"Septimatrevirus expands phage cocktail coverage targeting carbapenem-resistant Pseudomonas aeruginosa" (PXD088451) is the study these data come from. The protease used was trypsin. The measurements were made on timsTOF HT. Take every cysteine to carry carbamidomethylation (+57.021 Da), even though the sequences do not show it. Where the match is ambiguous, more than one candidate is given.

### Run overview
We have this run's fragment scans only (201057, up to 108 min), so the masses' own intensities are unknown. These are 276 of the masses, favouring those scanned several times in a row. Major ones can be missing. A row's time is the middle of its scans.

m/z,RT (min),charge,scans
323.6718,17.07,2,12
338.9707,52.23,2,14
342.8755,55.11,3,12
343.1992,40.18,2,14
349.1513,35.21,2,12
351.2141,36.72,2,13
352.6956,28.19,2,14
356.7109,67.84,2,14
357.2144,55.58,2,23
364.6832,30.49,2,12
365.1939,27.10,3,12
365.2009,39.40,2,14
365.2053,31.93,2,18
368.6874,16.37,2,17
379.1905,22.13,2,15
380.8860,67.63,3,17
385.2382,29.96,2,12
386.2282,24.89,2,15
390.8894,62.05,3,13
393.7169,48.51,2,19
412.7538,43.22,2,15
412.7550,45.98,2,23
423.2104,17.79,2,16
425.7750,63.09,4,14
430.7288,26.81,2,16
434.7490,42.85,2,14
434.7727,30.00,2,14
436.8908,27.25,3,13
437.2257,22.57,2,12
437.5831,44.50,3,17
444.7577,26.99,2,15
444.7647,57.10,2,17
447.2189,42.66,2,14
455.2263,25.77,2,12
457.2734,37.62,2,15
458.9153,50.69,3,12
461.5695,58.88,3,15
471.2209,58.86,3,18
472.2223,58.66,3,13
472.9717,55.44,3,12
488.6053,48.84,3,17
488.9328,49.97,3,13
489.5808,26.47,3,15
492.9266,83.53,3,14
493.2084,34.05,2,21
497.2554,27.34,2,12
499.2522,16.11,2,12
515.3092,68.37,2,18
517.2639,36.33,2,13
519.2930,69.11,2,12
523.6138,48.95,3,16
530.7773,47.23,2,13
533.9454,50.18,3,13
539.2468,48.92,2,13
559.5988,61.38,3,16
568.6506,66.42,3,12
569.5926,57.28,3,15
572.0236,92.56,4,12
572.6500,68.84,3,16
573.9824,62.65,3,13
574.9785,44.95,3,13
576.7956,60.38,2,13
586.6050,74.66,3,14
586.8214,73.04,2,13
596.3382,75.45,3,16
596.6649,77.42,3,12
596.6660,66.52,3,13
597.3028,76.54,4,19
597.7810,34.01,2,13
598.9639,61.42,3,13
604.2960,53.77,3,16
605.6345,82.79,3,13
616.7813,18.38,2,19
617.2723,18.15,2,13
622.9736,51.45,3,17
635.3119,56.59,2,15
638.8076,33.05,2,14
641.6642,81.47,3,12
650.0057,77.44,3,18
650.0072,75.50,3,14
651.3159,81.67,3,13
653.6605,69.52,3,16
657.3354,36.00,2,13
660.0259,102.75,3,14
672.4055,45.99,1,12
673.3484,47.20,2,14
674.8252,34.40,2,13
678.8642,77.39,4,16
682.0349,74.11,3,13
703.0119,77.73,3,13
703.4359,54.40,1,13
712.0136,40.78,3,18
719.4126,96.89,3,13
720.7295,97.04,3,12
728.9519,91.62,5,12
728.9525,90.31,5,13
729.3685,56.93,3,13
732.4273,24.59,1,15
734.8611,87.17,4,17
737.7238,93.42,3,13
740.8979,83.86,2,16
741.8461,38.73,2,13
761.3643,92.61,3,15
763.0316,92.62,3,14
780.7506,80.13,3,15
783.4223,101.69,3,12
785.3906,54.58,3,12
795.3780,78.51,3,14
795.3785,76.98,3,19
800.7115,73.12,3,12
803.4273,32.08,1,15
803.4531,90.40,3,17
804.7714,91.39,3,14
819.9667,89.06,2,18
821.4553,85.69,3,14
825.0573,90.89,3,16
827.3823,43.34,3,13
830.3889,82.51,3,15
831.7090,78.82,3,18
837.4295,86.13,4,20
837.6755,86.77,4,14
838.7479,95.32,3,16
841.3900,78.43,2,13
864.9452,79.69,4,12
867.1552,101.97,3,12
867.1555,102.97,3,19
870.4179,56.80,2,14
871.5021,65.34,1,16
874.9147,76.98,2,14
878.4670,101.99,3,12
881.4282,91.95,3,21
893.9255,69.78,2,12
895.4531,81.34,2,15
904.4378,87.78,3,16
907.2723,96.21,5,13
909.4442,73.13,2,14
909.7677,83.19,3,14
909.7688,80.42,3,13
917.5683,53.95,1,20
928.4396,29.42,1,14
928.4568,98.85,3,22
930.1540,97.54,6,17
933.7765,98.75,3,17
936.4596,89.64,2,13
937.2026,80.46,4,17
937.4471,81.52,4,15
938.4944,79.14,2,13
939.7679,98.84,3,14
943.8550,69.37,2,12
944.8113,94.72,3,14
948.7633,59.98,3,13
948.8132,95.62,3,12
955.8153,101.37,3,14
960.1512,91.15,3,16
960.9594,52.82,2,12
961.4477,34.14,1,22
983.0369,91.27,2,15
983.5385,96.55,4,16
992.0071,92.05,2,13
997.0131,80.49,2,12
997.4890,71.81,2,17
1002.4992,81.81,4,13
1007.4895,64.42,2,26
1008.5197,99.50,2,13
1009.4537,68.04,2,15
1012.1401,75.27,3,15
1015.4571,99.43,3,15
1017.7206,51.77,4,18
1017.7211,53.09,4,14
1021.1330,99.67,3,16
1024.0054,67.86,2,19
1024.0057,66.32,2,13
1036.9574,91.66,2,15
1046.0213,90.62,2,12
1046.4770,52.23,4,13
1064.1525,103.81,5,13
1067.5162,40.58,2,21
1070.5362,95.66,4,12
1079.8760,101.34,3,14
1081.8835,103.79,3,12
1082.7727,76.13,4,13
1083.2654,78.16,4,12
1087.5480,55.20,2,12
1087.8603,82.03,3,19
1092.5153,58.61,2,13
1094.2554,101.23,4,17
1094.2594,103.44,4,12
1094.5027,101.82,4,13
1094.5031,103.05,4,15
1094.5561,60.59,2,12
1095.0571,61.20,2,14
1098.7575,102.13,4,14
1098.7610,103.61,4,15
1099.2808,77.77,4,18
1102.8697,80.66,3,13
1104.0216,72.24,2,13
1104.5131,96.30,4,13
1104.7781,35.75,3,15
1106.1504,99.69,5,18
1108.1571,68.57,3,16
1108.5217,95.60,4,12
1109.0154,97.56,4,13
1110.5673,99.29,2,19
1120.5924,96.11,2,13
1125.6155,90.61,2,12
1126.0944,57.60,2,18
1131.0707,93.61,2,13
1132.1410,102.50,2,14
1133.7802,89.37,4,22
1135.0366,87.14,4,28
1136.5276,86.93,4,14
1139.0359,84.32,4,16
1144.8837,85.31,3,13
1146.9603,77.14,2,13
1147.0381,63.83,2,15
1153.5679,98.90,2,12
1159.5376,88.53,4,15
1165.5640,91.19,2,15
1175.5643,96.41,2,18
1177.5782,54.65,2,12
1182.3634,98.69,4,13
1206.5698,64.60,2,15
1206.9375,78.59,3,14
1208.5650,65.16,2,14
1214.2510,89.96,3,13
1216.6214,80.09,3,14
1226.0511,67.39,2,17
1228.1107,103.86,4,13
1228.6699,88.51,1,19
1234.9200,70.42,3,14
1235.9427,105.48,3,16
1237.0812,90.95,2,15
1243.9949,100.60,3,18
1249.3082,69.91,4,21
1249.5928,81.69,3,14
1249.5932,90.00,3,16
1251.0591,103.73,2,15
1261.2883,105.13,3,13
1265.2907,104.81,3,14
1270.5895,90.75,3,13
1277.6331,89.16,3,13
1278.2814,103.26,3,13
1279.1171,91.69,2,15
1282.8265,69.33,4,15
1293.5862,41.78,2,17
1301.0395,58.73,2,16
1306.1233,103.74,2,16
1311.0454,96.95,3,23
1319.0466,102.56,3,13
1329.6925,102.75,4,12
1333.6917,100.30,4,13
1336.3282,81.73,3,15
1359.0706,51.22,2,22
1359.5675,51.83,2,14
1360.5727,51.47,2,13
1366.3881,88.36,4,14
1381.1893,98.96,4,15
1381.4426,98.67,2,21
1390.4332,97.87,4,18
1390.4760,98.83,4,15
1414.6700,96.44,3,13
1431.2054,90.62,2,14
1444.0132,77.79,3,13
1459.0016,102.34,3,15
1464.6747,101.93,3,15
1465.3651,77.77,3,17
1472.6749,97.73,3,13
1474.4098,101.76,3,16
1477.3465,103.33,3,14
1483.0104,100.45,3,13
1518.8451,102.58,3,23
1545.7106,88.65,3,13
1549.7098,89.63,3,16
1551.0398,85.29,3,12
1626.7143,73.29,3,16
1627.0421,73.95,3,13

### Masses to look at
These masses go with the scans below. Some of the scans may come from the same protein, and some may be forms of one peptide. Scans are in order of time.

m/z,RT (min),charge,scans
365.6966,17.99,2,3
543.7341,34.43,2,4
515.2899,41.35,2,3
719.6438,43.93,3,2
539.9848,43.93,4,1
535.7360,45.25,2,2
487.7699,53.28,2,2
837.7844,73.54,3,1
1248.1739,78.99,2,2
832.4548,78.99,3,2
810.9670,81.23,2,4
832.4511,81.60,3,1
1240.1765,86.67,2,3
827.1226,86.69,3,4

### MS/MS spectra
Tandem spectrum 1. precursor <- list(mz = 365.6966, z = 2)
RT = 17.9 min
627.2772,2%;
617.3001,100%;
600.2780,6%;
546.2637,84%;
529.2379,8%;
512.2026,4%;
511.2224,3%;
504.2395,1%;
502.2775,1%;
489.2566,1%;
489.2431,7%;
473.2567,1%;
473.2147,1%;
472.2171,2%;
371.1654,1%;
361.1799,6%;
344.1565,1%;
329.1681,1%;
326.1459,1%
Candidate: LAGQGER
Certainty: 0.99
Runners-up: none close
Fragment ions: 344.1565: y3-NH3 | 361.1799: y3 | 472.2171: y4-NH3 | 489.2431: y4 | 529.2379: y5-NH3 | 546.2637: y5 | 600.2780: y6-NH3 | 617.3001: y6

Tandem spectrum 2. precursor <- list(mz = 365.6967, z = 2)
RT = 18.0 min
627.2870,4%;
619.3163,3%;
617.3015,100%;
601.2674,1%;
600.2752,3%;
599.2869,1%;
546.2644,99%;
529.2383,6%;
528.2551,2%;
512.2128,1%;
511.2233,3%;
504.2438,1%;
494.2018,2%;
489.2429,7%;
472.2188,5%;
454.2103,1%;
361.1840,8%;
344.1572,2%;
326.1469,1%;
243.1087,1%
The same precursor as scan 1 and at about the same time. Recurring here: scan 1's y3, y4, y5 and y6.
Candidate: LAGQGER
Certainty: 0.99
Runners-up: none close
Fragment ions: 243.1087: int. GQG | 344.1572: y3-NH3 | 361.1840: y3 | 472.2188: y4-NH3 | 489.2429: y4 | 528.2551: y5-H2O | 529.2383: y5-NH3 | 546.2644: y5 | 599.2869: y6-H2O | 600.2752: y6-NH3 | 617.3015: y6

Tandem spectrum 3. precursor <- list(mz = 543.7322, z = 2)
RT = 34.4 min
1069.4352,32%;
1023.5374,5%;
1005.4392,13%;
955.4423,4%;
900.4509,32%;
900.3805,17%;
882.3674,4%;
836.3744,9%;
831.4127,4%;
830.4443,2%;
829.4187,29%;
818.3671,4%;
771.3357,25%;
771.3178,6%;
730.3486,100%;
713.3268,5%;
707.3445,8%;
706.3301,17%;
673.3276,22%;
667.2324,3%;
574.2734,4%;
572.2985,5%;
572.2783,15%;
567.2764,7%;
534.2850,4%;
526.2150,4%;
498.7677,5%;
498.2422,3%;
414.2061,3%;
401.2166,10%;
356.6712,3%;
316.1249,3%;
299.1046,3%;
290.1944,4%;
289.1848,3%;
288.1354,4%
Candidate: WEGM(ox)YDAAK
Certainty: 0.99
Runners-up: none close
Fragment ions: 288.1354: a2 | 289.1848: y3 | 316.1249: b2 | 567.2764: y5 | 771.3357: y7 | 836.3744: y8-CH4SO | 882.3674: y8-H2O | 900.3805: y8
Apparently also in the isolation window: AIAVGTGNPER, charge 2, m/z 542.79; its peaks: 401.2166: y3 | 572.2783: y5 | 673.3276: y6 | 730.3486: y7 | 829.4187: y8 | 900.4509: y9

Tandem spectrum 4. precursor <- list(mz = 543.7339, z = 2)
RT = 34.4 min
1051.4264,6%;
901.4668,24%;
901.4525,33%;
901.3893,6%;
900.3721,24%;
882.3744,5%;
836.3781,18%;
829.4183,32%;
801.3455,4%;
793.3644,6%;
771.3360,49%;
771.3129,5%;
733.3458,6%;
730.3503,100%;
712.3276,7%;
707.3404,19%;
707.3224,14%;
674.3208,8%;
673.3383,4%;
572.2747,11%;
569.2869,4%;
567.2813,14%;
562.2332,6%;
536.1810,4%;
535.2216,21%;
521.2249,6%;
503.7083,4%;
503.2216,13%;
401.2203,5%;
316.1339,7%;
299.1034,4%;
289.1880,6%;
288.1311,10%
Same precursor as scan 3 and at about the same time. Shared peaks include that scan's b2, y3, y5, y7 and y8.
Candidate: WEGM(ox)YDAAK
Certainty: 0.99
Runners-up: none close
Fragment ions: 288.1311: a2 | 289.1880: y3 | 316.1339: b2 | 535.2216: precursor-NH3 2+ | 567.2813: y5 | 707.3404: y7-CH4SO | 771.3360: y7 | 836.3781: y8-CH4SO | 882.3744: y8-H2O | 900.3721: y8

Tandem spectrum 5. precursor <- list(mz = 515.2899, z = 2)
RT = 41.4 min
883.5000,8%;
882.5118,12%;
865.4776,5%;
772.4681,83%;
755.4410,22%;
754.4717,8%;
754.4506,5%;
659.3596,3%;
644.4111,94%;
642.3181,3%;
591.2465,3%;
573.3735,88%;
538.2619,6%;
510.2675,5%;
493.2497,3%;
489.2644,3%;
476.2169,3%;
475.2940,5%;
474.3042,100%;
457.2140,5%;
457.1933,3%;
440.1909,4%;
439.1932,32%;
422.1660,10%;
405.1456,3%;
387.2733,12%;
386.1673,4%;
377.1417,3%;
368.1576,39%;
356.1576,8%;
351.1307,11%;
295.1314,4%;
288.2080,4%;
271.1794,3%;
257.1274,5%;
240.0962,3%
Candidate: EQQAVSVLR
Certainty: 0.99
Runners-up: none close
Fragment ions: 240.0962: b2-H2O | 257.1274: int. QQ | 271.1794: y2-NH3 | 288.2080: y2 | 368.1576: b3-H2O | 386.1673: b3 | 387.2733: y3 | 439.1932: b4-H2O | 474.3042: y4 | 538.2619: b5-H2O | 573.3735: y5 | 644.4111: y6 | 754.4506: y7-H2O | 755.4410: y7-NH3 | 772.4681: y7 | 882.5118: y8-H2O | 883.5000: y8-NH3

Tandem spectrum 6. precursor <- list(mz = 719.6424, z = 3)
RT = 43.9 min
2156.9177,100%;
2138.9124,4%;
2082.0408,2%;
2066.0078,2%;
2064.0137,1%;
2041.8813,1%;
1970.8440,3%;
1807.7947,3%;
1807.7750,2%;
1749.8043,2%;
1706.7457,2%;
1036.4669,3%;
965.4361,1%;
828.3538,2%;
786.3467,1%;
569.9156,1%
Candidate: DAYTHTVSMDAHGSNMTYR
Certainty: 0.90
Runners-up: none close
Fragment ions: 828.3538: y7 | 965.4361: y8 | 1036.4669: y9 | 1706.7457: y15 | 1807.7947: y16 | 1970.8440: y17 | 2041.8813: y18 | 2156.9177: precursor

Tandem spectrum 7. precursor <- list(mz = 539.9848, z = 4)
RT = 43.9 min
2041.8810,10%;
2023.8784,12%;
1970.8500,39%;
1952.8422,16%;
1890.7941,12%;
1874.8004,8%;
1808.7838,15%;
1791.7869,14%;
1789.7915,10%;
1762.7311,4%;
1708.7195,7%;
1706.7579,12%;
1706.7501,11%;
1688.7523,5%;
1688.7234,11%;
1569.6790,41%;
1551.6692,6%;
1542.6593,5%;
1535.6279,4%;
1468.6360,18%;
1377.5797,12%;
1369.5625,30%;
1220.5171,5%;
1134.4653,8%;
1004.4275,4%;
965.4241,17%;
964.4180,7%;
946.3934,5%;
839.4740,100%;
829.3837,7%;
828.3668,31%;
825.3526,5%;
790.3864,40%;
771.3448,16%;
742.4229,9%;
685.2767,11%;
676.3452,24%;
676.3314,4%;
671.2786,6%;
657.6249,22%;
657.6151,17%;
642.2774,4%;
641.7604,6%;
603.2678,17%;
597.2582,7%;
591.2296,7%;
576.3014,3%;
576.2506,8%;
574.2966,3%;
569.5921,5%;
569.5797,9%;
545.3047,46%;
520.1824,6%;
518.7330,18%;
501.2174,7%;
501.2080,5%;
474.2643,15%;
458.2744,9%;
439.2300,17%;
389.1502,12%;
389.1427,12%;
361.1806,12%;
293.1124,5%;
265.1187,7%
Same neutral mass as scan 6, at another charge and at about the same time. Recurring here: scan 6's y7, y8, y15, y17 and y18.
Candidate: DAYTHTVSMDAHGSNMTYR
Certainty: 0.99
Runners-up: none close
Fragment ions: 265.1187: int. YT | 439.2300: y3 | 518.7330: y9 2+ | 569.5797: y15 3+ | 576.2506: y10 2+ | 603.2678: y16 3+ | 641.7604: y11 2+ | 657.6249: y17 3+ | 671.2786: b6-H2O | 685.2767: y12 2+ | 771.3448: y6 | 828.3668: y7 | 965.4241: y8 | 1134.4653: y10-NH3 | 1369.5625: y12 | 1468.6360: y13 | 1551.6692: y14-H2O | 1569.6790: y14 | 1688.7234: y15-H2O | 1706.7501: y15 | 1789.7915: y16-H2O | 1952.8422: y17-H2O | 1970.8500: y17 | 2023.8784: y18-H2O | 2041.8810: y18

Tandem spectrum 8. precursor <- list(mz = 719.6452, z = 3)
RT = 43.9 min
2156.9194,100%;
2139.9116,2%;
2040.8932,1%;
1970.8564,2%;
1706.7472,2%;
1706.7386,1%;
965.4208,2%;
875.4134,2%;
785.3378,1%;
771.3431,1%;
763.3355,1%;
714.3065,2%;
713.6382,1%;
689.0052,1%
The same neutral mass as scan 7, at another charge and at about the same time. Shared peaks include scan 7's y6, y8, y15 and y17.
Candidate: DAYTHTVSMDAHGSNMTYR
Certainty: 0.90
Runners-up: none close
Fragment ions: 713.6382: precursor-H2O 3+ | 771.3431: y6 | 785.3378: y14 2+ | 965.4208: y8 | 1706.7386: y15 | 1970.8564: y17 | 2156.9194: precursor

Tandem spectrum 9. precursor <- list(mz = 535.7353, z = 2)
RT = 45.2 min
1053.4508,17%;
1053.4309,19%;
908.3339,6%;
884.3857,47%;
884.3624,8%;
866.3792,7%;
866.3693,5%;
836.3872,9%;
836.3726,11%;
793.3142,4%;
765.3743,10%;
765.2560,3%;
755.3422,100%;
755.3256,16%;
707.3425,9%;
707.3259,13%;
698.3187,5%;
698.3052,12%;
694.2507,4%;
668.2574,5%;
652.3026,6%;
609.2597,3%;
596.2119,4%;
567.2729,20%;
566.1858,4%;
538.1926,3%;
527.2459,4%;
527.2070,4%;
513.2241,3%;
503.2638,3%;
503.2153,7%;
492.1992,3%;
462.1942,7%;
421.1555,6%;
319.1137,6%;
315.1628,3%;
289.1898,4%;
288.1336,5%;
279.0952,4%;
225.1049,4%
Compared with scan 3, the neutral mass is about 15.99 Da lighter. The peaks in common include that scan's y3 and y5. Shifted by that mass: that scan's y7 to 755.3422, y8 to 884.3857.
Candidate: WEGMYDAAK
Certainty: 0.99
Runners-up: none close
Fragment ions: 288.1336: a2 | 289.1898: y3 | 567.2729: y5 | 698.3187: y6 | 755.3422: y7 | 866.3693: y8-H2O | 884.3857: y8

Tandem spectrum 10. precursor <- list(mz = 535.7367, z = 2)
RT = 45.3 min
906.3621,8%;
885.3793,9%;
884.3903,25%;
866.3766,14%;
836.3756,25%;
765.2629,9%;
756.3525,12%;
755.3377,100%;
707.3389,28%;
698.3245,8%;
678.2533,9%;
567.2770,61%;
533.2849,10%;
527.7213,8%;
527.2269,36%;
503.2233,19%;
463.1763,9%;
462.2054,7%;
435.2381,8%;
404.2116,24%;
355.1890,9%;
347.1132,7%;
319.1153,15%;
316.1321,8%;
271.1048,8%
Same precursor as scan 9 and at about the same time. Shared peaks include that scan's y5, y6, y7 and y8.
Candidate: WEGMYDAAK
Certainty: 0.99
Runners-up: none close
Fragment ions: 316.1321: b2 | 404.2116: y4 | 527.2269: precursor-NH3 2+ | 567.2770: y5 | 698.3245: y6 | 755.3377: y7 | 866.3766: y8-H2O | 884.3903: y8 | 906.3621: b8-H2O

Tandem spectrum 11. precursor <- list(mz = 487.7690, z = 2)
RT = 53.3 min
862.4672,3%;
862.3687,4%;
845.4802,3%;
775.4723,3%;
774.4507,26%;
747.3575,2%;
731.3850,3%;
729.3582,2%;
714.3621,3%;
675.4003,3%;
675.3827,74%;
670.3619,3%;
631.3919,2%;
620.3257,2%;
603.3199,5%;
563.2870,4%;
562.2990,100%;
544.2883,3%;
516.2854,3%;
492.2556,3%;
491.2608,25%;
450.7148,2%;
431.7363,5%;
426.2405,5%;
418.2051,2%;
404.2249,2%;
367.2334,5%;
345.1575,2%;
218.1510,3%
Candidate: EAVIASWAK
Certainty: 0.99
Runners-up: none close
Fragment ions: 218.1510: y2 | 345.1575: int. ASW | 404.2249: y3 | 491.2608: y4 | 544.2883: y5-H2O | 562.2990: y5 | 675.3827: y6 | 774.4507: y7 | 845.4802: y8

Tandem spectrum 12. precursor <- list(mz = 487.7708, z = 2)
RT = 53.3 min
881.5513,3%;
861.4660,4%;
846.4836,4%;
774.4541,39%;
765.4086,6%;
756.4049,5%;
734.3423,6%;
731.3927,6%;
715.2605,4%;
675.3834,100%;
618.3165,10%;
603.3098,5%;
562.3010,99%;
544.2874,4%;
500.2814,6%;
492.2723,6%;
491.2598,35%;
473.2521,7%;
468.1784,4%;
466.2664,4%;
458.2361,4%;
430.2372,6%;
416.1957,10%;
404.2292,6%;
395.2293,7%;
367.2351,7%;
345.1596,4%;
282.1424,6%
The same precursor as scan 11 and at about the same time. Shared peaks include scan 11's y3, y4, y5, y6 and y7.
Candidate: EAVIASWAK
Certainty: 0.99
Runners-up: none close
Fragment ions: 282.1424: b3-H2O | 395.2293: b4-H2O | 404.2292: y3 | 416.1957: int. ASWA | 466.2664: b5-H2O | 473.2521: y4-H2O | 491.2598: y4 | 544.2874: y5-H2O | 562.3010: y5 | 675.3834: y6 | 774.4541: y7

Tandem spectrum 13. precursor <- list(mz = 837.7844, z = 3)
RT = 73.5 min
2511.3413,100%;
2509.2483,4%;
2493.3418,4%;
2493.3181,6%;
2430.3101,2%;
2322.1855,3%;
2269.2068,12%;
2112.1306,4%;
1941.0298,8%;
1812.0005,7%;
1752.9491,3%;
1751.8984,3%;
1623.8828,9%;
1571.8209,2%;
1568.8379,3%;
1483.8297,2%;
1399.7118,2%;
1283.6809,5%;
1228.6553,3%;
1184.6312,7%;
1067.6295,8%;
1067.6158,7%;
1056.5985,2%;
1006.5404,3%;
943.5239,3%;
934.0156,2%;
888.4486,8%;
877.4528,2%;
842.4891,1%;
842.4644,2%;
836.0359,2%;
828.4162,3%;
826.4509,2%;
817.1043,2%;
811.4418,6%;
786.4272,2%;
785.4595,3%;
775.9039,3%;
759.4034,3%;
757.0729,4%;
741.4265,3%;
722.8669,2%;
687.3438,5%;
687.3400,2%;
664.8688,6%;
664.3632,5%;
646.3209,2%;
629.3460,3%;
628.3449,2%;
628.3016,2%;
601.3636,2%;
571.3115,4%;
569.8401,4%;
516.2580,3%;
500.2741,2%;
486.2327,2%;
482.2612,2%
Candidate: LQASM(ox)VLEPQLM(ox)APIQQGQVIGK
Certainty: 0.90
Runners-up: none close
Fragment ions: 601.3636: y6 | 628.3016: b6-H2O | 646.3209: b6 | 759.4034: b7 | 888.4486: b8 | 1067.6158: y10 | 1623.8828: y15 | 1752.9491: y16 | 2112.1306: y19

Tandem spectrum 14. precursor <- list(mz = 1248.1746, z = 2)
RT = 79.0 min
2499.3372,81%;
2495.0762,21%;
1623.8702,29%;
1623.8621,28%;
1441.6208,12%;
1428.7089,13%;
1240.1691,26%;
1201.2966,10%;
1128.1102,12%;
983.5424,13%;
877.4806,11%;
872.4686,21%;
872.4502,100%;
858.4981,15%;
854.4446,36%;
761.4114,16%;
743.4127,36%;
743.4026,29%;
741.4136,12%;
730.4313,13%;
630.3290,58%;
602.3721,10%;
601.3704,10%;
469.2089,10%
Against scan 13, this peptide measures about 16.00 Da lighter. Shared peaks include that scan's y6 and y15. Shifted by that mass: that scan's b6 to 630.3290, b7 to 743.4127, b8 to 872.4502.
Candidate: LQASMVLEPQLM(ox)APIQQGQVIGK
Certainty: 0.60
Runners-up: none close
Fragment ions: 601.3704: y6 | 630.3290: b6 | 743.4127: b7 | 854.4446: b8-H2O | 872.4502: b8 | 1428.7089: b13 | 1623.8702: y15

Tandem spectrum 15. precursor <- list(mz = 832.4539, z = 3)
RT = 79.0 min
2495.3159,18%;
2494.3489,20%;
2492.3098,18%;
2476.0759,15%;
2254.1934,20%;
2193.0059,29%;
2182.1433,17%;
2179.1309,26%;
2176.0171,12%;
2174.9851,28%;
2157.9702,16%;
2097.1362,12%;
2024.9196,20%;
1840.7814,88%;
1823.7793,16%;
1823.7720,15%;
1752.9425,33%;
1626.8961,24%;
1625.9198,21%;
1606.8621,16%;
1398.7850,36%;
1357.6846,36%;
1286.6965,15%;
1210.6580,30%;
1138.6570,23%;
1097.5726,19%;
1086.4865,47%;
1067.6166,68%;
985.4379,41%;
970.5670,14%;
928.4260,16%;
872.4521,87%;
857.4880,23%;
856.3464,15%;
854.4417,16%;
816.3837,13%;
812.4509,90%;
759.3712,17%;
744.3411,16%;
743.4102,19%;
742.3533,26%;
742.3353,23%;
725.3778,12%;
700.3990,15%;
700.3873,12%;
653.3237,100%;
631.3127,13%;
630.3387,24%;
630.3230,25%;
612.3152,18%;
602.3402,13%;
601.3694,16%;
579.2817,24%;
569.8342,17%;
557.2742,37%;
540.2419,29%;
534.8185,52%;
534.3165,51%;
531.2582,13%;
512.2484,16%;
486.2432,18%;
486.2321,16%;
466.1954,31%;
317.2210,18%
Compared with scan 13, this peptide measures about 15.99 Da lighter. Shared peaks include scan 13's y6, y10 and y16. Moved by the same mass: scan 13's b6 to 630.3230, b7 to 743.4102, b8 to 872.4521.
Candidate: LQASMVLEPQLM(ox)APIQQGQVIGK
Certainty: 0.99
Runners-up: none close
Fragment ions: 317.2210: y3 | 486.2432: int. PQLM(ox) | 531.2582: b5 | 534.3165: y10 2+ | 534.8185: y10 2+ M+1 | 557.2742: int. PQLM(ox)A | 569.8342: y11 2+ | 601.3694: y6 | 612.3152: b6-H2O | 630.3230: b6 | 743.4102: b7 | 812.4509: y15 2+ | 854.4417: b8-H2O | 857.4880: y8 | 872.4521: b8 | 970.5670: y9 | 1067.6166: y10 | 1097.5726: b10 | 1138.6570: y11 | 1210.6580: b11 | 1357.6846: b12 | 1398.7850: y13 | 1606.8621: y15-NH3 | 1752.9425: y16 | 2179.1309: b20 | 2254.1934: y21
Apparently also in the isolation window: GGGEPAAIYFDNSQTGWYLGM(ox)DK, charge 3, m/z 831.71; its peaks: 466.1954: y4 | 540.2419: b7 | 579.2817: y5 | 653.3237: b8 | 928.4260: y7 | 1840.7814: y15 | 2024.9196: y17 | 2193.0059: y19

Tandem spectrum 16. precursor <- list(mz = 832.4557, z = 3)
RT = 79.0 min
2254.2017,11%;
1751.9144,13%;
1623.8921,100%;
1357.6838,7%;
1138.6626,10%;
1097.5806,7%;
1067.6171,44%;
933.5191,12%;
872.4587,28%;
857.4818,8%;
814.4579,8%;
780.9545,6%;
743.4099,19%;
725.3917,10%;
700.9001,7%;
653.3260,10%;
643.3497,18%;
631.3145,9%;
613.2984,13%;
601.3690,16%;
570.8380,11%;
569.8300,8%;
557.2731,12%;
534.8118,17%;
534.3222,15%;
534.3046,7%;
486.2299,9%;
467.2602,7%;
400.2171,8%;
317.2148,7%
The same precursor as scan 15 and at about the same time. The peaks in common include scan 15's y3, y6, y8, y10, y10 2+, y11, y11 2+ and y21.
Candidate: LQASMVLEPQLM(ox)APIQQGQVIGK
Certainty: 0.99
Runners-up: none close
Fragment ions: 317.2148: y3 | 400.2171: b4 | 467.2602: int. PIQQ | 534.3222: y10 2+ | 557.2731: int. PQLM(ox)A | 569.8300: y11 2+ | 601.3690: y6 | 613.2984: b6-NH3 | 643.3497: y12 2+ | 725.3917: b7-H2O | 743.4099: b7 | 857.4818: y8 | 872.4587: b8 | 933.5191: y17 2+ | 1067.6171: y10 | 1097.5806: b10 | 1138.6626: y11 | 1357.6838: b12 | 1623.8921: y15 | 2254.2017: y21

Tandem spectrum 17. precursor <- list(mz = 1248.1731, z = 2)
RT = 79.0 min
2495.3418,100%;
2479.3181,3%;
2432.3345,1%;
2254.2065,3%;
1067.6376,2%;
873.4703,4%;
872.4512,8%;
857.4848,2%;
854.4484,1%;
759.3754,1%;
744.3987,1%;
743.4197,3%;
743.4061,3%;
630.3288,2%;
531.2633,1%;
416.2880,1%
Same neutral mass as scan 15, at another charge and at about the same time. The peaks in common include that scan's b5, b6, b7, b8, y8, y10 and y21.
Candidate: LQASMVLEPQLM(ox)APIQQGQVIGK
Certainty: 0.90
Runners-up: none close
Fragment ions: 416.2880: y4 | 531.2633: b5 | 630.3288: b6 | 743.4061: b7 | 854.4484: b8-H2O | 857.4848: y8 | 872.4512: b8 | 1067.6376: y10 | 2254.2065: y21 | 2495.3418: precursor

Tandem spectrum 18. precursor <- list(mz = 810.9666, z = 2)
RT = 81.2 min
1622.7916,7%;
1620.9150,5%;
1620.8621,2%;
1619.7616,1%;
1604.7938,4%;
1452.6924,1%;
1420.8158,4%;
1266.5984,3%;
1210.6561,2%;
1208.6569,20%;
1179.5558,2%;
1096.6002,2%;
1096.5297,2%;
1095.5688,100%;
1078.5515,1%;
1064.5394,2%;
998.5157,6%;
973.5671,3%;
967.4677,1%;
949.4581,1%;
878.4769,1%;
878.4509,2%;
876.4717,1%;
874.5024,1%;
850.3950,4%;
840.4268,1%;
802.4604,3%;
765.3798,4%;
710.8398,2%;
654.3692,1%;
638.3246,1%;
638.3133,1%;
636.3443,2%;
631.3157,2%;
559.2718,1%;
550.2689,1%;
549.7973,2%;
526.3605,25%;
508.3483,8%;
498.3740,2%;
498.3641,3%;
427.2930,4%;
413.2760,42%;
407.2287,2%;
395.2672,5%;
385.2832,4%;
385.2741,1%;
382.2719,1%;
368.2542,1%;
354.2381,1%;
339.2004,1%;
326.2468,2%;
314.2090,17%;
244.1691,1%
Candidate: SILVLPPLNESPDVK
Certainty: 0.90
Runners-up: none close
Fragment ions: 314.2090: b3 | 326.2468: int. ILV | 385.2832: a4 | 395.2672: b4-H2O | 413.2760: b4 | 498.3641: a5 | 508.3483: b5-H2O | 526.3605: b5 | 638.3133: int. PPLNES | 654.3692: y12 2+ | 802.4604: precursor-NH3 2+ | 998.5157: y9 | 1078.5515: y10-NH3 | 1095.5688: y10 | 1208.6569: y11 | 1420.8158: y13 | 1620.9150: precursor

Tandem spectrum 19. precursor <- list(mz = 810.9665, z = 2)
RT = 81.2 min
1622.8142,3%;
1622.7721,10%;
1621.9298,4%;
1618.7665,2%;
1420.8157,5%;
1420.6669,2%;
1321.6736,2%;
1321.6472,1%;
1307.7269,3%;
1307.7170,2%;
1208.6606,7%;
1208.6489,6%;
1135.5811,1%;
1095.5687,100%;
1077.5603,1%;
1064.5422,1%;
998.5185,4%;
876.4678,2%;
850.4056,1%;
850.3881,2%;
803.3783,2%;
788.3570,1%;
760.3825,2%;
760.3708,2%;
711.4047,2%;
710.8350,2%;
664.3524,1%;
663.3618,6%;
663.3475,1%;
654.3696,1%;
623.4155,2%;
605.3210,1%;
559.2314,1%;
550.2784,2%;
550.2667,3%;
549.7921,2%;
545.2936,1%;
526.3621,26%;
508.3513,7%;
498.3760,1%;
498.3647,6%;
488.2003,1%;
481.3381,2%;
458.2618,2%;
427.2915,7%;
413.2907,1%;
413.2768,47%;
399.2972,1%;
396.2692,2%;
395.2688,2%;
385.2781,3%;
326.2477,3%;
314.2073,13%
The same precursor as scan 18 and at about the same time. Shared peaks include that scan's b3, b4, b5, y9, y10, y11, y12 2+ and y13.
Candidate: SILVLPPLNESPDVK
Certainty: 0.99
Runners-up: none close
Fragment ions: 314.2073: b3 | 395.2688: b4-H2O | 413.2768: b4 | 458.2618: y4 | 498.3647: a5 | 508.3513: b5-H2O | 526.3621: b5 | 545.2936: y5 | 623.4155: b6 | 654.3696: y12 2+ | 998.5185: y9 | 1077.5603: y10-H2O | 1095.5687: y10 | 1208.6489: y11 | 1307.7170: y12 | 1420.8157: y13

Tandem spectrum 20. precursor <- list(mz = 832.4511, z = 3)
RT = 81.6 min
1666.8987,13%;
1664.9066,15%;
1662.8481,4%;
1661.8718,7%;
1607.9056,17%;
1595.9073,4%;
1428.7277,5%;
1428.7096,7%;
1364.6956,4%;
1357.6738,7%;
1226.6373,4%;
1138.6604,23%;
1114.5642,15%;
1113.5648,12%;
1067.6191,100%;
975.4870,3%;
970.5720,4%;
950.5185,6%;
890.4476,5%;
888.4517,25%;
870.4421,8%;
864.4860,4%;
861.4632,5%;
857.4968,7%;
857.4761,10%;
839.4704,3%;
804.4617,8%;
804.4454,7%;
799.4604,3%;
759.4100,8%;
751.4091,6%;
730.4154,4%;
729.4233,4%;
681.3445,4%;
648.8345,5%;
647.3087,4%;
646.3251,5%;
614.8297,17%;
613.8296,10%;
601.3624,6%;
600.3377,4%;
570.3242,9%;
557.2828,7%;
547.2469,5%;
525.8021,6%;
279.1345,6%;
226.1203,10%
Same precursor as scan 15, but 3 min later. A modification may sit on another residue here, which would move the fragments between the two sites. The peaks in common include scan 15's b12, y6, y8, y9, y10 and y11.
Candidate: LQASM(ox)VLEPQLMAPIQQGQVIGK
Certainty: 0.99
Runners-up: none close
Fragment ions: 226.1203: int. PQ | 525.8021: y10-NH3 2+ | 547.2469: b5 | 601.3624: y6 | 646.3251: b6 | 729.4233: y7 | 759.4100: b7 | 804.4454: y15 2+ | 857.4761: y8 | 870.4421: b8-H2O | 888.4517: b8 | 970.5720: y9 | 1067.6191: y10 | 1113.5648: b10 | 1114.5642: b10 M+1 | 1138.6604: y11 | 1226.6373: b11 | 1357.6738: b12 | 1428.7277: b13 | 1607.9056: y15

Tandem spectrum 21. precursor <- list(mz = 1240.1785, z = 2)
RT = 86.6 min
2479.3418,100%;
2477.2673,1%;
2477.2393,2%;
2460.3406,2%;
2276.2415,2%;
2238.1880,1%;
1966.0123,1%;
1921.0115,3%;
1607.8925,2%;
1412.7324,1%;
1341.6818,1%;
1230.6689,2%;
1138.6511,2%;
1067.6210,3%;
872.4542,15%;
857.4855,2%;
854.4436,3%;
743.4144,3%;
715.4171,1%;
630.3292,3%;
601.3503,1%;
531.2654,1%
Against scan 20, this peptide measures about 15.99 Da lighter. The peaks in common include that scan's y8, y10, y11 and y15. Shifted by that mass: scan 20's b5 to 531.2654, b6 to 630.3292, b7 to 743.4144, b8 to 872.4542, b12 to 1341.6818.
Candidate: LQASMVLEPQLMAPIQQGQVIGK
Certainty: 0.90
Runners-up: none close
Fragment ions: 531.2654: b5 | 630.3292: b6 | 715.4171: a7 | 743.4144: b7 | 854.4436: b8-H2O | 857.4855: y8 | 872.4542: b8 | 1067.6210: y10 | 1138.6511: y11 | 1341.6818: b12 | 1412.7324: b13 | 1607.8925: y15 | 2238.1880: y21 | 2276.2415: b21 | 2479.3418: precursor

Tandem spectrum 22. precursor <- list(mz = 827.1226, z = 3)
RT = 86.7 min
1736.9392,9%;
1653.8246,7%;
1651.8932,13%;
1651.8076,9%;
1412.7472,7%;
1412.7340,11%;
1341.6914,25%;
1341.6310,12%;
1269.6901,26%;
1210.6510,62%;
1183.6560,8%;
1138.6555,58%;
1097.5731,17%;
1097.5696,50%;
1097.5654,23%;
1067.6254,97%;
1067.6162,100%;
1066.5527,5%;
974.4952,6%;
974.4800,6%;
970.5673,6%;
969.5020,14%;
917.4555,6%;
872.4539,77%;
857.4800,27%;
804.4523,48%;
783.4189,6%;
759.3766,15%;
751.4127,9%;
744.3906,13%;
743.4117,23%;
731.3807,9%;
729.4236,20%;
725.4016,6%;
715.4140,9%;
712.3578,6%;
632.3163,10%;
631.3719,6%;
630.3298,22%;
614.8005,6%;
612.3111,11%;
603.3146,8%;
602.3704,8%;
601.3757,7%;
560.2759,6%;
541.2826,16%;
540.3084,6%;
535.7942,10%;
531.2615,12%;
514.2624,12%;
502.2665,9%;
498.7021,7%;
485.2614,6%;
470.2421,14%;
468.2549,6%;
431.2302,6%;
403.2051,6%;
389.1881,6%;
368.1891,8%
The same neutral mass as scan 21, in a different charge state and at about the same time. Shared peaks include scan 21's b6, b7, b8, b12, b13, y8, y10 and y11.
Candidate: LQASMVLEPQLMAPIQQGQVIGK
Certainty: 0.99
Runners-up: none close
Fragment ions: 389.1881: int. ASMV | 431.2302: int. SMVL | 470.2421: int. PQLM | 531.2615: b5 | 541.2826: int. PQLMA | 601.3757: y6 | 612.3111: b6-H2O | 630.3298: b6 | 715.4140: a7 | 725.4016: b7-H2O | 729.4236: y7 | 743.4117: b7 | 804.4523: y15 2+ | 857.4800: y8 | 872.4539: b8 | 969.5020: b9 | 970.5673: y9 | 1067.6162: y10 | 1097.5654: b10 | 1138.6555: y11 | 1210.6510: b11 | 1269.6901: y12 | 1341.6914: b12 | 1412.7340: b13 | 1736.9392: y16

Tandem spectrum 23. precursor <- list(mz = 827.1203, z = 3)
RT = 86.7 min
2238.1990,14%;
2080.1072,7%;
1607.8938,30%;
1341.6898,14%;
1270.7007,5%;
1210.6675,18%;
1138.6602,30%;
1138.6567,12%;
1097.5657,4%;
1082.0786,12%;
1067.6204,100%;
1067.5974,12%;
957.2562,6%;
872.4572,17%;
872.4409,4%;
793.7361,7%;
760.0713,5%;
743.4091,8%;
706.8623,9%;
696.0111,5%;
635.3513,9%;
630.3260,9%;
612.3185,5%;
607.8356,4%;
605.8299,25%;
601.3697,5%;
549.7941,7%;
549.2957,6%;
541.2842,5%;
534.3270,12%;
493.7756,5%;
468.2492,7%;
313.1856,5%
Same neutral mass as scan 21, at another charge and at about the same time. Recurring here: scan 21's b6, b7, b8, b12, y10, y11, y15 and y21.
Candidate: LQASMVLEPQLMAPIQQGQVIGK
Certainty: 0.99
Runners-up: none close
Fragment ions: 313.1856: b3 | 541.2842: int. PQLMA | 601.3697: y6 | 612.3185: b6-H2O | 630.3260: b6 | 635.3513: y12 2+ | 743.4091: b7 | 872.4572: b8 | 1067.6204: y10 | 1097.5657: b10 | 1138.6567: y11 | 1341.6898: b12 | 1607.8938: y15 | 2080.1072: y19 | 2238.1990: y21

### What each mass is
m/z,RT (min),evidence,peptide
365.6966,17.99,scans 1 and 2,LAGQGER
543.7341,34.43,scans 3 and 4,WEGM(ox)YDAAK
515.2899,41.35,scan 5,EQQAVSVLR
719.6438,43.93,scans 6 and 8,DAYTHTVSMDAHGSNMTYR
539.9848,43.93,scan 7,DAYTHTVSMDAHGSNMTYR
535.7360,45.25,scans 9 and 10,WEGMYDAAK
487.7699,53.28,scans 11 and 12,EAVIASWAK
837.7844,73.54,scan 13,LQASM(ox)VLEPQLM(ox)APIQQGQVIGK
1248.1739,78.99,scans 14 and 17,LQASMVLEPQLM(ox)APIQQGQVIGK
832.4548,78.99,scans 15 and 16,LQASMVLEPQLM(ox)APIQQGQVIGK
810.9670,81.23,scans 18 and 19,SILVLPPLNESPDVK
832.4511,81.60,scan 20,LQASM(ox)VLEPQLMAPIQQGQVIGK
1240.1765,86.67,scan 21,LQASMVLEPQLMAPIQQGQVIGK
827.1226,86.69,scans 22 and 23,LQASMVLEPQLMAPIQQGQVIGK